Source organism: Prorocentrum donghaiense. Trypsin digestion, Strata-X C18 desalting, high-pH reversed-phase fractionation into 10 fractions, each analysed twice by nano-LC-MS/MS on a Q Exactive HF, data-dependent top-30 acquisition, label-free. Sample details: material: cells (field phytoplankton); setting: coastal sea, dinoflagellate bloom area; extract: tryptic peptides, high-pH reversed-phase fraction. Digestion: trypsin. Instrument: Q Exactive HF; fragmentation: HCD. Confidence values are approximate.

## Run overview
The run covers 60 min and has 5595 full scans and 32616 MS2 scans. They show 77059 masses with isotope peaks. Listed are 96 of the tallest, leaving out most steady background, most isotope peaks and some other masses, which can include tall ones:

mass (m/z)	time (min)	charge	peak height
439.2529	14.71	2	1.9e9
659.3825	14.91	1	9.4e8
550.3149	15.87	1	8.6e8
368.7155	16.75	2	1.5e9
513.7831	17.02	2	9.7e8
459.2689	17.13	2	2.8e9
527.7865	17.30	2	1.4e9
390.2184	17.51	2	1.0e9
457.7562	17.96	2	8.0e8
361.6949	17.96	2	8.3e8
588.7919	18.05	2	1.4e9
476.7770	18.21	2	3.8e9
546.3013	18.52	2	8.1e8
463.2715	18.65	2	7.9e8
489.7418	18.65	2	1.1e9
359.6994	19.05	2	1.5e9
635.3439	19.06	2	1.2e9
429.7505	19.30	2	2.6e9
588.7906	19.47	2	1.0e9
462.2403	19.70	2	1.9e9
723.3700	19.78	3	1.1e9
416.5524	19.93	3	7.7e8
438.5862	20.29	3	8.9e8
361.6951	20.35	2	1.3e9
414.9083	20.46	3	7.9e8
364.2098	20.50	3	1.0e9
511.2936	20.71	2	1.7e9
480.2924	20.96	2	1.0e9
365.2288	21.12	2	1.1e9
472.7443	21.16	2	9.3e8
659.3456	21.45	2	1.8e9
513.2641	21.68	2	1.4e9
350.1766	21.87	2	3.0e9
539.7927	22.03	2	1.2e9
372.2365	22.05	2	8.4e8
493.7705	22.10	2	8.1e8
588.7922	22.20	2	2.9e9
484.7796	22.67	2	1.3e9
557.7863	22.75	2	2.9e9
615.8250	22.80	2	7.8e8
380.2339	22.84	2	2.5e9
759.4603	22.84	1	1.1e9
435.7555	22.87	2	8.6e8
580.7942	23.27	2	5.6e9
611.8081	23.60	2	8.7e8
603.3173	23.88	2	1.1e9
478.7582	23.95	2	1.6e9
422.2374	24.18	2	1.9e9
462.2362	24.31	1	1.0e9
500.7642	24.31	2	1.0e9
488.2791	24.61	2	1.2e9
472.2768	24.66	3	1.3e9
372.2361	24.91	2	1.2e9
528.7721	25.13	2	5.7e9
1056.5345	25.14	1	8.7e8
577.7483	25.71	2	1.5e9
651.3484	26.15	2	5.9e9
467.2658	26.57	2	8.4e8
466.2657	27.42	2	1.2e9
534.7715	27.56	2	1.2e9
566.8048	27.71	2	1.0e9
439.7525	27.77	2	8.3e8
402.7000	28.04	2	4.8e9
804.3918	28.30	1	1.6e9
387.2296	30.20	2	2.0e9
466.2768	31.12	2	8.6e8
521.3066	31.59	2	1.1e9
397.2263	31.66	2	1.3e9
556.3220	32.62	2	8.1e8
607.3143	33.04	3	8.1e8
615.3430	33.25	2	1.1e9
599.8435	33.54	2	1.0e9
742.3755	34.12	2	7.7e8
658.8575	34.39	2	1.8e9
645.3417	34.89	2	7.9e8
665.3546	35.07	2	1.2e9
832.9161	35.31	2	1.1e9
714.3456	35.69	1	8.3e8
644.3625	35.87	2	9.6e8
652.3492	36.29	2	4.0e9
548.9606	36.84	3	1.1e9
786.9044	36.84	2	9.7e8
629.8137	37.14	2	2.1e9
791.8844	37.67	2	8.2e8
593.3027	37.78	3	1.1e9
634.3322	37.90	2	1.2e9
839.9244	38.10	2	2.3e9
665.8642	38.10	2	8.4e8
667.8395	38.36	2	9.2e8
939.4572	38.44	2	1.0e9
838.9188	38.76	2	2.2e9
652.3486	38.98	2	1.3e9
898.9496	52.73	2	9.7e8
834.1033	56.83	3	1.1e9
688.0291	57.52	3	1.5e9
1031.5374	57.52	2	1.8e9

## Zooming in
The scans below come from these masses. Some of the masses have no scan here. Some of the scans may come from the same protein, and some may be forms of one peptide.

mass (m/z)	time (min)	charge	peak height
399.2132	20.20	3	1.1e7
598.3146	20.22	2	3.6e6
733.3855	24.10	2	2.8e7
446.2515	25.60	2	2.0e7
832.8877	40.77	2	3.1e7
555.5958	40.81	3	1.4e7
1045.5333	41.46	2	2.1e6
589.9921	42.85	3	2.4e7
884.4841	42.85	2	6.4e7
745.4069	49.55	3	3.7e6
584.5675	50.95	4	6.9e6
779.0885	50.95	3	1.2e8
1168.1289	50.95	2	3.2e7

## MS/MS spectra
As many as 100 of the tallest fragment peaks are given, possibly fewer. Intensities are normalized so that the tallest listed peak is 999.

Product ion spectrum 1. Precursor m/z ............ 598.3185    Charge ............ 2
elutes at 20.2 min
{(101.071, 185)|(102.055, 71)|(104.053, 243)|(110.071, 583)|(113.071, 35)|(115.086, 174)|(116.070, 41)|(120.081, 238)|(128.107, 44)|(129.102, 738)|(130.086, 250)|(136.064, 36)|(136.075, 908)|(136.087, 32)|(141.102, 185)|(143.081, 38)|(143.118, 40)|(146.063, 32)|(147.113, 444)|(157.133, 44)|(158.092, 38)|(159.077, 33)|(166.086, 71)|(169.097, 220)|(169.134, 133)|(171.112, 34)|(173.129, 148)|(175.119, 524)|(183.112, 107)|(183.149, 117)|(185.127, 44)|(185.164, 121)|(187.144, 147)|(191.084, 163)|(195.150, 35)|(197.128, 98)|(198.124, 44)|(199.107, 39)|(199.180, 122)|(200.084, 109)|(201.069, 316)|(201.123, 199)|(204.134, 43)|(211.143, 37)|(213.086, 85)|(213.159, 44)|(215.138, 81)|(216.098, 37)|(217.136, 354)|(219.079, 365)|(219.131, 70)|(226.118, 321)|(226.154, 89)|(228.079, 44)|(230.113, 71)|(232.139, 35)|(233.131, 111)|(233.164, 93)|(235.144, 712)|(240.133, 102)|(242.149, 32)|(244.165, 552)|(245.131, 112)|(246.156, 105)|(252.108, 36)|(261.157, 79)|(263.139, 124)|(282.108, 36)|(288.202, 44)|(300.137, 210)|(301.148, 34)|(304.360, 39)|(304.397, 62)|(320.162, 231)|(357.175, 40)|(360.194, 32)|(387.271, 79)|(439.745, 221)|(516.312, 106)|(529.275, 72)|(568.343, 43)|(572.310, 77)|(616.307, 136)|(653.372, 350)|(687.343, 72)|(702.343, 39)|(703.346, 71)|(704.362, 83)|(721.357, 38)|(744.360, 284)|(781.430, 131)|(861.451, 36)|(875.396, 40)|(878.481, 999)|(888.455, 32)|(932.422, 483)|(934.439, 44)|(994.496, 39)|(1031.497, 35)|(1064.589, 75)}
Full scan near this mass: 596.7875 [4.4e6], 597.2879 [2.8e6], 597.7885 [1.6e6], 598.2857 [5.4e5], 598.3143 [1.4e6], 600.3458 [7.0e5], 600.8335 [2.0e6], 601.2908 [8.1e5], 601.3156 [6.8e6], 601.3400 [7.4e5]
Peak labels: [(175.12, "y1 +R"), (288.20, "y2 +I"), (387.27, "y3 +V"), (516.31, "y4 +E"), (653.37, "y5 +H"), (781.43, "y6 +Q"), (878.48, "y7 +P"), (439.75, "y7^2"), (1064.59, "y9 +SV"), (219.08, "b2 +MS"), (158.09, "y1-NH3"), (861.45, "y7-NH3"), (201.07, "b2-H2O"), (300.14, "b3-H2O"), (191.08, "a2"), (101.07, "imm Q"), (102.06, "imm E"), (104.05, "imm M"), (110.07, "imm H")]
Peptide call: MSVPQHEVIR, confident
Source protein: 6-phosphofructo-2-kinase domain-containing protein (PCOR1329_LOCUS53612, A0ABN9V112, Prorocentrum cordatum)
Looks chimeric with: YVGMGASGPEAR, 2+, precursor 597.79. Ions: y2 246.16, b2 263.14, b3 320.16, y5 529.28, y6 616.31, y7 687.34, y8 744.36, y9 875.40, y10 932.42, y11 1031.50

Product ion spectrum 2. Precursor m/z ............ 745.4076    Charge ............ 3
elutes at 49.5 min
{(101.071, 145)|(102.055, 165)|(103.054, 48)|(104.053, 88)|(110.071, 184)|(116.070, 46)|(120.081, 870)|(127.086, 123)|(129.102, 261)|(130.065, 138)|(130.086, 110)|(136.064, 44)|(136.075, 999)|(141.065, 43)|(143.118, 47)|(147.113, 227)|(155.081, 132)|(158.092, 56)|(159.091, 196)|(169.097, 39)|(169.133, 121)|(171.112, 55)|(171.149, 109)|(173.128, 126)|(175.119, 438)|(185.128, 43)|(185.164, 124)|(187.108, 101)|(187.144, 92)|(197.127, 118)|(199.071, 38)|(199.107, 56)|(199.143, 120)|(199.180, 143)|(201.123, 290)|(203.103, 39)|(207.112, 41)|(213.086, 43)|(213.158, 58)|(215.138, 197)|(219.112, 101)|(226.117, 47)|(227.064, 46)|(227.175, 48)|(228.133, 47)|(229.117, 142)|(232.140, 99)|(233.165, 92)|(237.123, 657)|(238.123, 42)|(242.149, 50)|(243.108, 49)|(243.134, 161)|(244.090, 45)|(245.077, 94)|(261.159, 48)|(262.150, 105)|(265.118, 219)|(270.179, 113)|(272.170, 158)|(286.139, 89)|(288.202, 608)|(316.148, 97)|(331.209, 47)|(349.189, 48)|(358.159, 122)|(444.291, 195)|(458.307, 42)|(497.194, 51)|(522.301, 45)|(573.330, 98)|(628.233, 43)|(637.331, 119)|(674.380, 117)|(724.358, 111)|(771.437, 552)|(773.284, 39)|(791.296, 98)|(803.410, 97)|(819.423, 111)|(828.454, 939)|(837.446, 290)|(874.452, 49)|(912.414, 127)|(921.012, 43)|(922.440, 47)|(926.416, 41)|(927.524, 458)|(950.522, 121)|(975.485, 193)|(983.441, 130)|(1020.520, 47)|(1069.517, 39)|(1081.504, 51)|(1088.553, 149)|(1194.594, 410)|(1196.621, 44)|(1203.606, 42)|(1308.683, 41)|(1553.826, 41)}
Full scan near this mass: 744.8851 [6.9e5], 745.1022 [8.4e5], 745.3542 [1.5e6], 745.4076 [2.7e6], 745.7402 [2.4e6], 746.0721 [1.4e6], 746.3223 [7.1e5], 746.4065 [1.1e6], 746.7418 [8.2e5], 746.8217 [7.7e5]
Peak labels: [(175.12, "y1 +R"), (232.14, "y2 +G"), (331.21, "y3 +V"), (444.29, "y4 +I"), (573.33, "y5 +E"), (674.38, "y6 +T"), (771.44, "y7 +P"), (828.45, "y8 +G"), (927.52, "y9 +V"), (215.14, "b2 +LT"), (522.30, "b5 +AVH"), (637.33, "b6 +D"), (724.36, "b7 +S"), (837.45, "b8 +I"), (950.52, "b9 +L"), (1194.59, "b11 +ED"), (158.09, "y1-NH3"), (197.13, "b2-H2O"), (819.42, "b8-H2O"), (187.14, "a2"), (270.18, "IVG internal"), (316.15, "DSI internal"), (358.16, "LED internal"), (102.06, "imm E"), (110.07, "imm H")]
Peptide call: LTAVHDSILEDIVGPTEIVGR, confident
Source protein: 40S ribosomal protein S7 (PCOR1329_LOCUS21439, A0ABN9RNP8, Prorocentrum cordatum)

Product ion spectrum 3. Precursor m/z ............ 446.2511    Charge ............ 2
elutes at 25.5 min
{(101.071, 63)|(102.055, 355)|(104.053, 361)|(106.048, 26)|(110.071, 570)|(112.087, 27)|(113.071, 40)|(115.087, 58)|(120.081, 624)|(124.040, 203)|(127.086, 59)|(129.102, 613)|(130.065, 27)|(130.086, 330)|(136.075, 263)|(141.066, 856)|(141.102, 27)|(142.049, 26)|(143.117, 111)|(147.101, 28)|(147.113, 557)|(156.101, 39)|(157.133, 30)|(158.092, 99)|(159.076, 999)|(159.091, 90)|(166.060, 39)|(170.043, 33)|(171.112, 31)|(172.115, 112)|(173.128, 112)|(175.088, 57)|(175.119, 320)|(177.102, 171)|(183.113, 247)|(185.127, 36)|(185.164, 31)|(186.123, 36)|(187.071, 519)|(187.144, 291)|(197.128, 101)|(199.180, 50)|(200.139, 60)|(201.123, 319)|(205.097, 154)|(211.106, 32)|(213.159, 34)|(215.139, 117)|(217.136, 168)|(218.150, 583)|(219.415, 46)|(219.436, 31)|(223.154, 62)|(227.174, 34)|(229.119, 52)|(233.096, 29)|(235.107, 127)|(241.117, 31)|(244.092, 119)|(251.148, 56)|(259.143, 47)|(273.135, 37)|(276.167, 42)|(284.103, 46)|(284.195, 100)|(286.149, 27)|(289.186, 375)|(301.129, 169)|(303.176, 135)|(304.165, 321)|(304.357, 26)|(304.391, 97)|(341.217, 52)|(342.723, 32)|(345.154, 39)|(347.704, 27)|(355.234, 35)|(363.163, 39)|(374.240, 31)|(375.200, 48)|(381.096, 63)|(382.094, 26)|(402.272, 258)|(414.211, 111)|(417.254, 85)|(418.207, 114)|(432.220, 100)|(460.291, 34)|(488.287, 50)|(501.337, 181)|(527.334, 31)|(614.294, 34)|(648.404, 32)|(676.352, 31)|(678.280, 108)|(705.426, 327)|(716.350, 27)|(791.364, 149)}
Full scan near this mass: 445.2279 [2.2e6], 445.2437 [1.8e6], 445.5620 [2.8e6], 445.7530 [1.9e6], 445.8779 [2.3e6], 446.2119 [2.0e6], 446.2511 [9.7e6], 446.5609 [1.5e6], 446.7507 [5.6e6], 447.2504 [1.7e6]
Peak labels: [(147.11, "y1 +K"), (218.15, "y2 +A"), (289.19, "y3 +A"), (402.27, "y4 +L"), (501.34, "y5 +V"), (648.40, "y6 +F"), (705.43, "y7 +G"), (187.07, "b2 +GE"), (244.09, "b3 +G"), (129.10, "y1-H2O"), (130.09, "y1-NH3"), (200.14, "y2-H2O"), (201.12, "y2-NH3"), (159.08, "a2"), (284.20, "VLA internal"), (304.17, "GFV internal"), (355.23, "VLAA internal"), (102.06, "imm E"), (120.08, "imm F")]
Peptide call: GEGFVLAAK, confident
Source protein: Oxidoreductase FAD/NAD(P)-binding domain-containing protein (PCOR1329_LOCUS26958, A0ABN9S6D0, Prorocentrum cordatum)

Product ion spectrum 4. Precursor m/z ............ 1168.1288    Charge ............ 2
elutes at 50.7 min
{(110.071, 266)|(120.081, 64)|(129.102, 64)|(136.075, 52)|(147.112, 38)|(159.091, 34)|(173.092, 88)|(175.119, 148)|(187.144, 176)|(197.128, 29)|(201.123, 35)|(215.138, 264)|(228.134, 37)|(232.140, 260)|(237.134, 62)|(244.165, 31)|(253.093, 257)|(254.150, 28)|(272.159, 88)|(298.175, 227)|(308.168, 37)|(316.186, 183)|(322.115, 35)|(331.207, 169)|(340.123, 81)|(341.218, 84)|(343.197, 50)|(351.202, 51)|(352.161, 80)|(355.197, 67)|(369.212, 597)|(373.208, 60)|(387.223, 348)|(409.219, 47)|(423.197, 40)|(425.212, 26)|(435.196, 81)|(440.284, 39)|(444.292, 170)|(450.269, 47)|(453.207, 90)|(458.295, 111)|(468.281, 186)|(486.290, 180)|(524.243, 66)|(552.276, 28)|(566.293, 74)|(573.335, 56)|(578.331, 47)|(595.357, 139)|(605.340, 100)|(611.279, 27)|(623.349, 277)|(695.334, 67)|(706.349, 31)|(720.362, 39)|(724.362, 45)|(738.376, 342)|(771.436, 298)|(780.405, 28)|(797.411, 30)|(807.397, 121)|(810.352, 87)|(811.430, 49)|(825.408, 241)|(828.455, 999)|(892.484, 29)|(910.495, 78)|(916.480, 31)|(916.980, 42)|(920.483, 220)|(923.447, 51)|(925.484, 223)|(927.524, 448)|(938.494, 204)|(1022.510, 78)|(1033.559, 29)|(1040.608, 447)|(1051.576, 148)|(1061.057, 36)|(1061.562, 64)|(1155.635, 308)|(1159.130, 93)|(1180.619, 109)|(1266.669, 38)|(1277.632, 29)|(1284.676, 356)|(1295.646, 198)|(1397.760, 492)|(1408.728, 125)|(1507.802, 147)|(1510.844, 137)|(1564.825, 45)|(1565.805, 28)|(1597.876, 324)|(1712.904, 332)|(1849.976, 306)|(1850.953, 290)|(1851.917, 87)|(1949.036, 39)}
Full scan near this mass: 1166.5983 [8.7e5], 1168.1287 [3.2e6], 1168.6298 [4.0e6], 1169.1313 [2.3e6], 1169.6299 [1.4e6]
Relative to scan 2, the neutral mass is about 101.04 Da heavier. Recurring here: that scan's y1, y2, y3, y4, y5, y7, y8 and y9. Moved by the same mass: scan 2's b2 to 316.19 (b3 here), b5 to 623.35 (b6 here), b6 to 738.38 (b7 here), b7 to 825.41 (b8 here), b8 to 938.49 (b9 here).
Peak labels: [(175.12, "y1 +R"), (232.14, "y2 +G"), (331.21, "y3 +V"), (444.29, "y4 +I"), (573.34, "y5 +E"), (771.44, "y7 +PT"), (828.46, "y8 +G"), (927.52, "y9 +V"), (1040.61, "y10 +I"), (1155.64, "y11 +D"), (1284.68, "y12 +E"), (1397.76, "y13 +L"), (1510.84, "y14 +I"), (1597.88, "y15 +S"), (1712.90, "y16 +D"), (1849.98, "y17 +H"), (925.48, "y17^2"), (1949.04, "y18 +V"), (1061.06, "y20^2 +TA"), (215.14, "b2 +TL"), (316.19, "b3 +T"), (387.22, "b4 +A"), (486.29, "b5 +V"), (623.35, "b6 +H"), (738.38, "b7 +D"), (825.41, "b8 +S"), (938.49, "b9 +I"), (1051.58, "b10 +L"), (1180.62, "b11 +E"), (1295.65, "b12 +D"), (1408.73, "b13 +I"), (1507.80, "b14 +V"), (1564.83, "b15 +G"), (811.43, "y8-NH3"), (910.50, "y9-NH3"), (1266.67, "y12-H2O"), (916.48, "y17-H2O^2"), (916.98, "y17-NH3^2"), (197.13, "b2-H2O"), (298.18, "b3-H2O"), (369.21, "b4-H2O"), (468.28, "b5-H2O"), (605.34, "b6-H2O"), (720.36, "b7-H2O"), (807.40, "b8-H2O"), (920.48, "b9-H2O"), (1033.56, "b10-H2O"), (1277.63, "b12-H2O"), (187.14, "a2"), (458.30, "a5"), (595.36, "a6"), (797.41, "a8"), (1159.13, "precursor-H2O^2"), (173.09, "TA internal"), (201.12, "SI internal"), (237.13, "VH internal"), (253.09, "HD internal"), (254.15, "VGP internal"), (272.16, "TAV internal"), (322.12, "HDS-H2O internal"), (340.12, "HDS internal"), (352.16, "VHD internal"), (355.20, "VGPT internal"), (409.22, "TAVH internal"), (423.20, "AVHD internal"), (453.21, "HDSI internal"), (110.07, "imm H"), (1061.56, "y20^2 13C")]
Peptide call: TLTAVHDSILEDIVGPTEIVGR, confident
Source protein: 40S ribosomal protein S7 (PCOR1329_LOCUS21439, A0ABN9RNP8, Prorocentrum cordatum)

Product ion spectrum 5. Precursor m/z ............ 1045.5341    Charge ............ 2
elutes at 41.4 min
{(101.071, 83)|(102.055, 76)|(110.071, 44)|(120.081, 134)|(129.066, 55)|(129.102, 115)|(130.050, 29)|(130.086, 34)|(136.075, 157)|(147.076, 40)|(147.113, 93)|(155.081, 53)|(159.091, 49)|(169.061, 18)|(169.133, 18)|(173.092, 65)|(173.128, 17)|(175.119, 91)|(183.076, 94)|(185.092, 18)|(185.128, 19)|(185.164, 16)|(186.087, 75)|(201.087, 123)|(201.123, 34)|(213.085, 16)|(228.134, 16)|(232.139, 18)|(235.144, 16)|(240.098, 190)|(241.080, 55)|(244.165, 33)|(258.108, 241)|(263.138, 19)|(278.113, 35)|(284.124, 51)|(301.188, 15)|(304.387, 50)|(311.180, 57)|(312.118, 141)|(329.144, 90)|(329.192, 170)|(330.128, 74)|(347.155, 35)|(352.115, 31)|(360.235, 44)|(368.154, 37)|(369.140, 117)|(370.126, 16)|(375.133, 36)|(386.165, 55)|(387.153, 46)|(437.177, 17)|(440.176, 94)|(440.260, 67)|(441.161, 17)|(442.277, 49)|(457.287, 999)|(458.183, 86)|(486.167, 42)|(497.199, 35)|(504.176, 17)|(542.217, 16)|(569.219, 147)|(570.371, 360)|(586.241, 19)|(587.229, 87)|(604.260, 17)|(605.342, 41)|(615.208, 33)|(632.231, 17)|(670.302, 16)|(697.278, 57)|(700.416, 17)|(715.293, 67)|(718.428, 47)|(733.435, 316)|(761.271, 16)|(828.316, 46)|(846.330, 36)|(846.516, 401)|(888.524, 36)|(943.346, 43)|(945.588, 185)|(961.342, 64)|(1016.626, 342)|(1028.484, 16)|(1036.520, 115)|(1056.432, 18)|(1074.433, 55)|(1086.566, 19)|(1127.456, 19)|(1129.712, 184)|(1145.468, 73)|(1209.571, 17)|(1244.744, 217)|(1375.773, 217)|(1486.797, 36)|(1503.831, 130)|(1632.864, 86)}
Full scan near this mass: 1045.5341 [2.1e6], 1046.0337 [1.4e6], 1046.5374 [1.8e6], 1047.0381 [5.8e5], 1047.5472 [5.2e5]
Peak labels: none made
Peptide call: no confident match

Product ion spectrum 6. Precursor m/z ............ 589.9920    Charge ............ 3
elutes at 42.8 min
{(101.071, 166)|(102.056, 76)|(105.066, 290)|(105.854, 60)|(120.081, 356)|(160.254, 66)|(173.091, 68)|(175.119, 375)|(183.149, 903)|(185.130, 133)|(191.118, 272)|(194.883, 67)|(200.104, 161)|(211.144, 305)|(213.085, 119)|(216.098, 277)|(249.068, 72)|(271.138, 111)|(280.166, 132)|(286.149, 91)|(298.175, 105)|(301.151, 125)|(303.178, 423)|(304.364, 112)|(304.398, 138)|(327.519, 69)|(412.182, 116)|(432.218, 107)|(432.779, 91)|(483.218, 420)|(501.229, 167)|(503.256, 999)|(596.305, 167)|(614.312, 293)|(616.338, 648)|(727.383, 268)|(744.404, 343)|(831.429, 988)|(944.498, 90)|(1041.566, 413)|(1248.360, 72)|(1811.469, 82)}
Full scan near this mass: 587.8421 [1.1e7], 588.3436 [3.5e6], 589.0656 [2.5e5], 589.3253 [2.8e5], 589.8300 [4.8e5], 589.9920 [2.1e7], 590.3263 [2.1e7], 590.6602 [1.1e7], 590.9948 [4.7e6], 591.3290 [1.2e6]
Peak labels: [(175.12, "y1 +R"), (303.18, "y2 +Q"), (432.22, "y3 +E"), (503.26, "y4 +A"), (616.34, "y5 +I"), (744.40, "y6 +Q"), (831.43, "y7 +S"), (1041.57, "y9 +PI"), (501.23, "b5"), (614.31, "b6 +L"), (286.15, "y2-NH3"), (213.09, "b2-H2O"), (412.18, "b4-H2O"), (483.22, "b5-H2O"), (596.31, "b6-H2O"), (102.06, "a1"), (173.09, "TA internal"), (183.15, "LP-CO internal"), (185.13, "AL internal"), (200.10, "AQ internal"), (211.14, "LP internal"), (216.10, "SQ internal"), (271.14, "AQA internal"), (280.17, "PIS-H2O internal"), (298.18, "PIS internal"), (301.15, "TAQ internal"), (101.07, "imm Q")]
Peptide call: ETAQALLPISQIAEQR, confident
Source protein: S1 motif domain-containing protein (PCOR1329_LOCUS74448, A0ABN9X8L8, Prorocentrum cordatum)

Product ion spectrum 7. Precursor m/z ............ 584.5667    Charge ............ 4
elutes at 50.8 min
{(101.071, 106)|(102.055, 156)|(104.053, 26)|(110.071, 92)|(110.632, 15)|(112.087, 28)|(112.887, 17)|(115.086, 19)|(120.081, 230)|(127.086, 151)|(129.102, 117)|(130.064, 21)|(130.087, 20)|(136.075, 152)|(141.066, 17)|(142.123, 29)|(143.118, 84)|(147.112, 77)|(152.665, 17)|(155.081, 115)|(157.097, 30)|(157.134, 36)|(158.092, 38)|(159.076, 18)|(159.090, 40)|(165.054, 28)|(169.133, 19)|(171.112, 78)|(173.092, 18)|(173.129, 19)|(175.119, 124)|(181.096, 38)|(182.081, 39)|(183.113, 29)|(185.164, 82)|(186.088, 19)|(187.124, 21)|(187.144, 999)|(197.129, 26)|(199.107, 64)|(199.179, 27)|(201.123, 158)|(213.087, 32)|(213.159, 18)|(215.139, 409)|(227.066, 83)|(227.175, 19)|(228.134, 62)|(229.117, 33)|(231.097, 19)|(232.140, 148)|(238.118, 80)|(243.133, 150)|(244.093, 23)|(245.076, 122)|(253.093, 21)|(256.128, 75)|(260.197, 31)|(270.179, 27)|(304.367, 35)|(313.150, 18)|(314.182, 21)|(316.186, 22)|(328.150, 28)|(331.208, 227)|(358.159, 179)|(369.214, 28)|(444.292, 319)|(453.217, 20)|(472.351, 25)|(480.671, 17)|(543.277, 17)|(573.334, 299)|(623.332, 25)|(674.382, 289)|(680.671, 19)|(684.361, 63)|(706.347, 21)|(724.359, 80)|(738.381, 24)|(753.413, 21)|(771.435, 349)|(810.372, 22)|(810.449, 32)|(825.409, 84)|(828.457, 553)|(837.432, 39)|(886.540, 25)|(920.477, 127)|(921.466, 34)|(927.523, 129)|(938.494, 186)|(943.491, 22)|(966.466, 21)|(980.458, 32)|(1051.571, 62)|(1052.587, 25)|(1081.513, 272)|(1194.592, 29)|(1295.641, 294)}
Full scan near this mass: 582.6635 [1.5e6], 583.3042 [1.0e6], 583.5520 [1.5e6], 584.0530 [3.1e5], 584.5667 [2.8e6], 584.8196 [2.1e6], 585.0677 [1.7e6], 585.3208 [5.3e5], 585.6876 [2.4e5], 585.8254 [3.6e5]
Same neutral mass as scan 4, at another charge and at about the same time. Recurring here: that scan's y1, y2, y3, y4, y5, y7, y8 and y9.
Peak labels: [(175.12, "y1 +R"), (232.14, "y2 +G"), (331.21, "y3 +V"), (444.29, "y4 +I"), (573.33, "y5 +E"), (674.38, "y6 +T"), (771.44, "y7 +P"), (828.46, "y8 +G"), (927.52, "y9 +V"), (215.14, "b2 +TL"), (316.19, "b3 +T"), (738.38, "b7"), (825.41, "b8 +S"), (938.49, "b9 +I"), (1051.57, "b10 +L"), (1295.64, "b12 +ED"), (158.09, "y1-NH3"), (314.18, "y3-NH3"), (810.45, "y8-H2O"), (197.13, "b2-H2O"), (369.21, "b4-H2O"), (920.48, "b9-H2O"), (187.14, "a2"), (127.09, "GP-CO internal"), (129.10, "VG-CO internal"), (143.12, "AV-CO internal"), (155.08, "GP internal"), (157.10, "VG internal"), (171.11, "AV internal"), (173.09, "TA internal"), (173.13, "SI-CO internal"), (181.10, "PT-H2O internal"), (183.11, "SI-H2O internal"), (185.16, "IV-CO internal"), (199.11, "PT internal"), (199.18, "IL-CO internal"), (201.12, "SI internal"), (213.09, "TE-H2O internal"), (213.16, "IV internal"), (227.07, "ED-H2O internal"), (227.18, "IL internal"), (229.12, "DI internal"), (231.10, "TE internal"), (238.12, "GPT-H2O internal"), (243.13, "LE internal"), (245.08, "ED internal"), (253.09, "HD internal"), (256.13, "GPT internal"), (270.18, "IVG internal"), (328.15, "PTE internal"), (358.16, "LED internal"), (102.06, "imm E"), (110.07, "imm H"), (112.09, "imm R-NH3")]
Peptide call: TLTAVHDSILEDIVGPTEIVGR, confident
Source protein: 40S ribosomal protein S7 (PCOR1329_LOCUS21439, A0ABN9RNP8, Prorocentrum cordatum)

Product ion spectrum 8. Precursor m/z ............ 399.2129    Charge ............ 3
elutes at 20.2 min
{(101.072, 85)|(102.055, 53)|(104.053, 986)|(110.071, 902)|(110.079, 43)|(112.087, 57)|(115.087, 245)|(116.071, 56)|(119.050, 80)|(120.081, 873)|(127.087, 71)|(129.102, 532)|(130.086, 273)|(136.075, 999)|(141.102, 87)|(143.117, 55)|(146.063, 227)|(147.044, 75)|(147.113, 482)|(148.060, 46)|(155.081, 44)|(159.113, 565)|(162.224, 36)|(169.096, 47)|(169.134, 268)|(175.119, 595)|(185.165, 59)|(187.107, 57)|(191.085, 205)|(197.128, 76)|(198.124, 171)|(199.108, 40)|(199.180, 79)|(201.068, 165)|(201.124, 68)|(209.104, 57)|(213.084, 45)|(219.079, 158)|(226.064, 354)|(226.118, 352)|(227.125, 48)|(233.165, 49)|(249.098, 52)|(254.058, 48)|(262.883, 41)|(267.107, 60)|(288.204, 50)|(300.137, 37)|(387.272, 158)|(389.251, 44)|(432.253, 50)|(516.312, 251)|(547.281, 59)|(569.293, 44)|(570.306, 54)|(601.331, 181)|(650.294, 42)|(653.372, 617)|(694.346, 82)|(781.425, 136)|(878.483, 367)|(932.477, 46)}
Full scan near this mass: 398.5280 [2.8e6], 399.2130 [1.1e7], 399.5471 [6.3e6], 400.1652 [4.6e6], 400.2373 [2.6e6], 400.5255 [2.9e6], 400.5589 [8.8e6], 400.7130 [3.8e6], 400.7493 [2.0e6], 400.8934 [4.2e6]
Same neutral mass as scan 1, in a different charge state and at about the same time. The peaks in common include that scan's b2, y1, y2, y3, y4, y5, y6 and y7.
Peak labels: [(175.12, "y1 +R"), (288.20, "y2 +I"), (387.27, "y3 +V"), (516.31, "y4 +E"), (653.37, "y5 +H"), (781.43, "y6 +Q"), (878.48, "y7 +P"), (219.08, "b2 +MS"), (201.07, "b2-H2O"), (300.14, "b3-H2O"), (191.09, "a2"), (101.07, "imm Q"), (102.06, "imm E"), (104.05, "imm M"), (110.07, "imm H"), (112.09, "imm R-NH3")]
Peptide call: MSVPQHEVIR, confident
Source protein: 6-phosphofructo-2-kinase domain-containing protein (PCOR1329_LOCUS53612, A0ABN9V112, Prorocentrum cordatum)

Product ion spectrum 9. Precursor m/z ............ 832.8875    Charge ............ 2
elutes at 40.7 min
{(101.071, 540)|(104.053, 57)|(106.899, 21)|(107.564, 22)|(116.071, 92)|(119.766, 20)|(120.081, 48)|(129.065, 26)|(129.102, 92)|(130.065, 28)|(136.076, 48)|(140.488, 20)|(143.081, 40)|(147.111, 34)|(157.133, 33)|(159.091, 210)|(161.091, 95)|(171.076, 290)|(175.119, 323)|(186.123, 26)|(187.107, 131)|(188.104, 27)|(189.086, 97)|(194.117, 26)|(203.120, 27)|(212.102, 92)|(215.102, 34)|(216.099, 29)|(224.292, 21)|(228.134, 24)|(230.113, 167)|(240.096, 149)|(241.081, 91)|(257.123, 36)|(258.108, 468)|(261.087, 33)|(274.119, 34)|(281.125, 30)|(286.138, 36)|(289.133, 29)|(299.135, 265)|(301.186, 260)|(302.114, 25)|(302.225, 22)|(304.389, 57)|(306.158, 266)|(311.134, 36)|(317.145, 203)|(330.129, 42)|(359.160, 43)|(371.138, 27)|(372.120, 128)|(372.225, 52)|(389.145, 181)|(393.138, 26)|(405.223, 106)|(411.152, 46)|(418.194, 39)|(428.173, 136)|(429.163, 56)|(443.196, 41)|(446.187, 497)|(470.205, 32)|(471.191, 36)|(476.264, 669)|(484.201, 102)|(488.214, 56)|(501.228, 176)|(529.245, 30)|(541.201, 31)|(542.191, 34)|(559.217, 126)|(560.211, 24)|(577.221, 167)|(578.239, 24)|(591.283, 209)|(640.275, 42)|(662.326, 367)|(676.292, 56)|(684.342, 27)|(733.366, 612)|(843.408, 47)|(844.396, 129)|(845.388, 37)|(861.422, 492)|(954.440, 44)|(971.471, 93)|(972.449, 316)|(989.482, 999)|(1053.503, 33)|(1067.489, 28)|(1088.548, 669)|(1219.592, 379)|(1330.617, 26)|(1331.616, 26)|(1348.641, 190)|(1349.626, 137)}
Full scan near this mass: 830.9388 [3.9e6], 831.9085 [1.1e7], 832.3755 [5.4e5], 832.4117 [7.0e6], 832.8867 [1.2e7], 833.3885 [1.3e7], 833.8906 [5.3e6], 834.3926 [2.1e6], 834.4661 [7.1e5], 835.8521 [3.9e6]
Peak labels: [(175.12, "y1 +R"), (306.16, "y2 +M"), (405.22, "y3 +V"), (476.26, "y4 +A"), (591.28, "y5 +D"), (662.33, "y6 +A"), (733.37, "y7 +A"), (861.42, "y8 +Q"), (989.48, "y9 +Q"), (1088.55, "y10 +V"), (1219.59, "y11 +M"), (1348.64, "y12 +E"), (189.09, "b2 +ST"), (317.15, "b3 +Q"), (446.19, "b4 +E"), (577.22, "b5 +M"), (676.29, "b6 +V"), (289.13, "y2-NH3"), (843.41, "y8-H2O"), (844.40, "y8-NH3"), (971.47, "y9-H2O"), (972.45, "y9-NH3"), (1330.62, "y12-H2O"), (1331.62, "y12-NH3"), (171.08, "b2-H2O"), (299.14, "b3-H2O"), (428.17, "b4-H2O"), (429.16, "b4-NH3"), (559.22, "b5-H2O"), (161.09, "a2"), (418.19, "a4"), (143.08, "AA internal"), (212.10, "TQ-H2O internal"), (228.13, "VQ internal"), (230.11, "TQ internal"), (240.10, "QE-H2O internal"), (257.12, "QQ internal"), (258.11, "QE internal"), (261.09, "EM internal"), (286.14, "DAV internal"), (371.14, "QEM-H2O internal"), (389.15, "QEM internal"), (488.21, "QEMV internal"), (101.07, "imm Q"), (104.05, "imm M")]
Peptide call: STQEMVQQAADAVMR, confident
Source protein: DUF1995 domain-containing protein (PCOR1329_LOCUS76299, A0ABN9XFN2, Prorocentrum cordatum)

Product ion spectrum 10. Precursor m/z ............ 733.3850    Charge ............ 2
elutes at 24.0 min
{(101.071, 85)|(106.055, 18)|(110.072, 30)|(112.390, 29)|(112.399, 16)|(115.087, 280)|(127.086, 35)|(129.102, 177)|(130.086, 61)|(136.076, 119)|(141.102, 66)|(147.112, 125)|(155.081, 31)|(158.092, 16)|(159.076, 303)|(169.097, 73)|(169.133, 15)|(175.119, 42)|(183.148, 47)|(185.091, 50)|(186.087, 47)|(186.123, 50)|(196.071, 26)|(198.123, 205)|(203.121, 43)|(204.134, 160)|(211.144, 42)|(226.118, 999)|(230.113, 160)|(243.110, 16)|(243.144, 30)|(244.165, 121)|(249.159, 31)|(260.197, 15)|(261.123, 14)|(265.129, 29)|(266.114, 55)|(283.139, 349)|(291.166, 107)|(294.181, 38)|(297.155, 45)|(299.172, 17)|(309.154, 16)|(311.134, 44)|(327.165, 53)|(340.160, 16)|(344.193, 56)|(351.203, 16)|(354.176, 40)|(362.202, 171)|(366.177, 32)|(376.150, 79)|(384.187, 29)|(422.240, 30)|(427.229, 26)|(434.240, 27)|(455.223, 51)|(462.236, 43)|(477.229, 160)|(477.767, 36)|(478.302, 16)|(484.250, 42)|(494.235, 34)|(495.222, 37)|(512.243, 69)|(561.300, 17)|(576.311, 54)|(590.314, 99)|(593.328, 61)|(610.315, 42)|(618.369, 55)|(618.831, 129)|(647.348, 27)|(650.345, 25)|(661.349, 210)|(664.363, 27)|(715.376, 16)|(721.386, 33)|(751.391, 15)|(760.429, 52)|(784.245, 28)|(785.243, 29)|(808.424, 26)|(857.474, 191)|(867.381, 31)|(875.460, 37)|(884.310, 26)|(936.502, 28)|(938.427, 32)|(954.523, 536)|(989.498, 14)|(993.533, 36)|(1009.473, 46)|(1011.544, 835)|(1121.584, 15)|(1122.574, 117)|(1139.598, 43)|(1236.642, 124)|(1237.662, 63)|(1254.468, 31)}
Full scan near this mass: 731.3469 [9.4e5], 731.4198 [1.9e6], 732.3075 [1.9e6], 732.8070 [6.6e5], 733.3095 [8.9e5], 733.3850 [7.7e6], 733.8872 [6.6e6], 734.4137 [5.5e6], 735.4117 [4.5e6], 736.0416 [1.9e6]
Peak labels: [(147.11, "y1 +K"), (204.13, "y2 +G"), (291.17, "y3 +S"), (362.20, "y4 +A"), (477.23, "y5 +D"), (590.31, "y6 +L"), (661.35, "y7 +A"), (857.47, "y9 +PV"), (954.52, "y10 +P"), (477.77, "y10^2"), (1011.54, "y11 +G"), (1139.60, "y12 +Q"), (618.83, "y13^2 +P"), (159.08, "b2 +TG"), (230.11, "b3 +A"), (327.17, "b4 +P"), (455.22, "b5 +Q"), (512.24, "b6 +G"), (129.10, "y1-H2O"), (130.09, "y1-NH3"), (186.12, "y2-H2O"), (344.19, "y4-H2O"), (993.53, "y11-H2O"), (1121.58, "y12-H2O"), (1122.57, "y12-NH3"), (561.30, "y12-H2O^2"), (610.32, "y13-NH3^2"), (309.15, "b4-H2O"), (494.24, "b6-H2O"), (495.22, "b6-NH3"), (299.17, "a4"), (427.23, "a5"), (484.25, "a6"), (127.09, "GP-CO internal"), (141.10, "AP-CO internal"), (155.08, "GP internal"), (158.09, "QG-CO internal"), (169.10, "AP internal"), (186.09, "QG internal"), (198.12, "PQ-CO internal"), (226.12, "PQ internal"), (283.14, "PQG internal"), (294.18, "PPV internal"), (297.16, "APQ internal"), (351.20, "GPPV internal"), (354.18, "GAPQ internal"), (478.30, "PPVAL internal"), (576.31, "PQGPPV internal"), (593.33, "PPVALD internal"), (101.07, "imm Q")]
Peptide call: TGAPQGPPVALDASGK, confident
Source protein: SURP motif domain-containing protein (PCOR1329_LOCUS84960, A0ABN9YDP5, Prorocentrum cordatum)

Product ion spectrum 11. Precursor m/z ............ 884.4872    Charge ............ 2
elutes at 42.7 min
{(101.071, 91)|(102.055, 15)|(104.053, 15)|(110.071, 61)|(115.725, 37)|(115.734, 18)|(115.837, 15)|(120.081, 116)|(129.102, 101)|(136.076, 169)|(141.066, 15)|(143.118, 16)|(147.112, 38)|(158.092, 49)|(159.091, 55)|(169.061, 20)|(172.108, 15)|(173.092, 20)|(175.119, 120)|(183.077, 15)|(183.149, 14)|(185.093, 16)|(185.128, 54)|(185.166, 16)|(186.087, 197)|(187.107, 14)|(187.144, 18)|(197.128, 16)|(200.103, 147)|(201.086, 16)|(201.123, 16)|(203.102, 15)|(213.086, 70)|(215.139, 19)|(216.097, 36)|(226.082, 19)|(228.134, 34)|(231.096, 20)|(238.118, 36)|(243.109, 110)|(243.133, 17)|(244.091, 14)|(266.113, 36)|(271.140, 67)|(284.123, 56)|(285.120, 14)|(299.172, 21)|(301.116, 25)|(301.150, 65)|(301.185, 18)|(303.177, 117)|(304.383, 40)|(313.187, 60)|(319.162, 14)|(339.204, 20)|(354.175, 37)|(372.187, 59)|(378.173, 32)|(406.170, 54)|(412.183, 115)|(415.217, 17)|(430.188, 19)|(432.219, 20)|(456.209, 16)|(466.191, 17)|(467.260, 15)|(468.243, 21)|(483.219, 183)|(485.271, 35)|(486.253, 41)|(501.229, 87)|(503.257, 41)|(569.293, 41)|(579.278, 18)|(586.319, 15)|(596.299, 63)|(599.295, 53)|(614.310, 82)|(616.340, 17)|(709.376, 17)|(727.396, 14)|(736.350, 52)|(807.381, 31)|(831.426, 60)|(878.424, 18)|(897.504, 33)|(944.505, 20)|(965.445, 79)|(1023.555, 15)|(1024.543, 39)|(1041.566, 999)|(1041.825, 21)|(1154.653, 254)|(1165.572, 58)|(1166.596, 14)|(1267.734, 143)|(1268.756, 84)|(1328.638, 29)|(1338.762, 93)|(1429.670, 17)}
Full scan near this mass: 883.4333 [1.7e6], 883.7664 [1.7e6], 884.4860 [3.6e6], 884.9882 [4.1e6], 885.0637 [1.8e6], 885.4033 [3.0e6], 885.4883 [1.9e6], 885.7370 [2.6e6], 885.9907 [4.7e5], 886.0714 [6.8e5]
The same neutral mass as scan 6, in a different charge state and at about the same time. Shared peaks include that scan's b6, y1, y2, y3, y4, y5, y7 and y9.
Peak labels: [(175.12, "y1 +R"), (303.18, "y2 +Q"), (432.22, "y3 +E"), (503.26, "y4 +A"), (616.34, "y5 +I"), (831.43, "y7 +SQ"), (944.51, "y8 +I"), (1041.57, "y9 +P"), (1154.65, "y10 +L"), (1267.73, "y11 +L"), (1338.76, "y12 +A"), (231.10, "b2 +ET"), (430.19, "b4 +AQ"), (501.23, "b5 +A"), (614.31, "b6 +L"), (727.40, "b7 +L"), (158.09, "y1-NH3"), (1023.56, "y9-H2O"), (1024.54, "y9-NH3"), (213.09, "b2-H2O"), (284.12, "b3-H2O"), (412.18, "b4-H2O"), (483.22, "b5-H2O"), (596.30, "b6-H2O"), (102.06, "a1"), (203.10, "a2"), (586.32, "a6"), (172.11, "AQ-CO internal"), (173.09, "TA internal"), (183.08, "AE-H2O internal"), (185.13, "AL internal"), (200.10, "AQ internal"), (201.09, "AE internal"), (201.12, "IS internal"), (216.10, "SQ internal"), (271.14, "AQA internal"), (301.15, "TAQ internal"), (313.19, "QAL internal"), (372.19, "TAQA internal"), (101.07, "imm Q")]
Peptide call: ETAQALLPISQIAEQR, confident
Source protein: S1 motif domain-containing protein (PCOR1329_LOCUS74448, A0ABN9X8L8, Prorocentrum cordatum)

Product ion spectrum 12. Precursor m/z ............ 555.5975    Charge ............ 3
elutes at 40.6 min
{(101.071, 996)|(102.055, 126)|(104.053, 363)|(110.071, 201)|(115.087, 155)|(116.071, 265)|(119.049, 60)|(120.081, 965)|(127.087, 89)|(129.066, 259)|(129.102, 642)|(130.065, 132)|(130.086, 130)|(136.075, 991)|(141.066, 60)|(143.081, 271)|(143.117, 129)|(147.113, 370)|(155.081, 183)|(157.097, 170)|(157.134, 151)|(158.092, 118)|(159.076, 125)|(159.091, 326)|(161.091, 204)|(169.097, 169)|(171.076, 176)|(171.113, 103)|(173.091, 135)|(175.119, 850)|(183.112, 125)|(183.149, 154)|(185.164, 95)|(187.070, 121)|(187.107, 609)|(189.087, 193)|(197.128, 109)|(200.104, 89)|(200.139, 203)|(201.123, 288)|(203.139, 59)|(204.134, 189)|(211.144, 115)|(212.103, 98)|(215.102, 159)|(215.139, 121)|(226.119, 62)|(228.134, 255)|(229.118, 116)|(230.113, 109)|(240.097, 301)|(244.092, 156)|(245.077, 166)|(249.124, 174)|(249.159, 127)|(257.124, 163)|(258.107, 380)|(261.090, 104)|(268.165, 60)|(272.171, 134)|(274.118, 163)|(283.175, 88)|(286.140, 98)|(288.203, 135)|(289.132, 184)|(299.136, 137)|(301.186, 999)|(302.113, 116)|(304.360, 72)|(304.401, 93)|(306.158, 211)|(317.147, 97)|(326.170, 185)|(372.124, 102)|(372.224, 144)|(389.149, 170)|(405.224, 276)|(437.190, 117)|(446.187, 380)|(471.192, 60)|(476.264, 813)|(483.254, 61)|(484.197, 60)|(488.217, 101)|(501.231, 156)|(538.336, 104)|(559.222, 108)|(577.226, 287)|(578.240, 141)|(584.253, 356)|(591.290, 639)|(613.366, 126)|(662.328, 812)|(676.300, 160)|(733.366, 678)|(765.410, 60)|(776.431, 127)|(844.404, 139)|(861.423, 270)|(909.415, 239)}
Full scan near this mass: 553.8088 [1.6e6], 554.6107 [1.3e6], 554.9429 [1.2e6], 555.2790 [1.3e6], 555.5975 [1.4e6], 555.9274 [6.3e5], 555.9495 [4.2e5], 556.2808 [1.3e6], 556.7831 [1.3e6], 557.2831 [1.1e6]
The same neutral mass as scan 9, in a different charge state and at about the same time. Recurring here: that scan's y1, y2, y3, y4, y5, y6, y7 and y8.
Peak labels: [(175.12, "y1 +R"), (306.16, "y2 +M"), (405.22, "y3 +V"), (476.26, "y4 +A"), (591.29, "y5 +D"), (662.33, "y6 +A"), (733.37, "y7 +A"), (861.42, "y8 +Q"), (189.09, "b2 +ST"), (317.15, "b3 +Q"), (446.19, "b4 +E"), (577.23, "b5 +M"), (676.30, "b6 +V"), (158.09, "y1-NH3"), (289.13, "y2-NH3"), (844.40, "y8-NH3"), (171.08, "b2-H2O"), (299.14, "b3-H2O"), (559.22, "b5-H2O"), (161.09, "a2"), (258.11, "AAD internal"), (286.14, "DAV internal"), (389.15, "QEM internal"), (488.22, "QEMV internal"), (101.07, "imm Q"), (102.06, "imm E"), (104.05, "imm M")]
Peptide call: STQEMVQQAADAVMR, confident
Source protein: DUF1995 domain-containing protein (PCOR1329_LOCUS76299, A0ABN9XFN2, Prorocentrum cordatum)

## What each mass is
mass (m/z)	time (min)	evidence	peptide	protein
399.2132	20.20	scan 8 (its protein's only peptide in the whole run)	MSVPQHEVIR	6-phosphofructo-2-kinase domain-containing protein (A0ABN9V112) (rests on one peptide)
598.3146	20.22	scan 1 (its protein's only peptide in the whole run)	MSVPQHEVIR	6-phosphofructo-2-kinase domain-containing protein (A0ABN9V112) (rests on one peptide)
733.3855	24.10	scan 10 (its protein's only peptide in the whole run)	TGAPQGPPVALDASGK	SURP motif domain-containing protein (A0ABN9YDP5) (rests on one peptide)
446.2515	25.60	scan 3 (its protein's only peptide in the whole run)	GEGFVLAAK	Oxidoreductase FAD/NAD(P)-binding domain-containing protein (A0ABN9S6D0) (rests on one peptide)
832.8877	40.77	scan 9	STQEMVQQAADAVMR	DUF1995 domain-containing protein (A0ABN9XFN2)
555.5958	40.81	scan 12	STQEMVQQAADAVMR	DUF1995 domain-containing protein (A0ABN9XFN2)
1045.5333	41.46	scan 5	not assigned	-
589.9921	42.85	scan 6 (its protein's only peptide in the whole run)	ETAQALLPISQIAEQR	S1 motif domain-containing protein (A0ABN9X8L8) (rests on one peptide)
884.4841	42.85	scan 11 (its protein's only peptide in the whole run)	ETAQALLPISQIAEQR	S1 motif domain-containing protein (A0ABN9X8L8) (rests on one peptide)
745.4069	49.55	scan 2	LTAVHDSILEDIVGPTEIVGR	40S ribosomal protein S7 (A0ABN9RNP8)
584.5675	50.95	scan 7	TLTAVHDSILEDIVGPTEIVGR	40S ribosomal protein S7 (A0ABN9RNP8)
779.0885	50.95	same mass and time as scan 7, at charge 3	TLTAVHDSILEDIVGPTEIVGR	40S ribosomal protein S7 (A0ABN9RNP8)
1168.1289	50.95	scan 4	TLTAVHDSILEDIVGPTEIVGR	40S ribosomal protein S7 (A0ABN9RNP8)

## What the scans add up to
- Scans 2, 4 and 7: 2 peptides of 40S ribosomal protein S7 (PCOR1329_LOCUS21439, A0ABN9RNP8, Prorocentrum cordatum). These scans cover residues 142-163 of its 208 residues.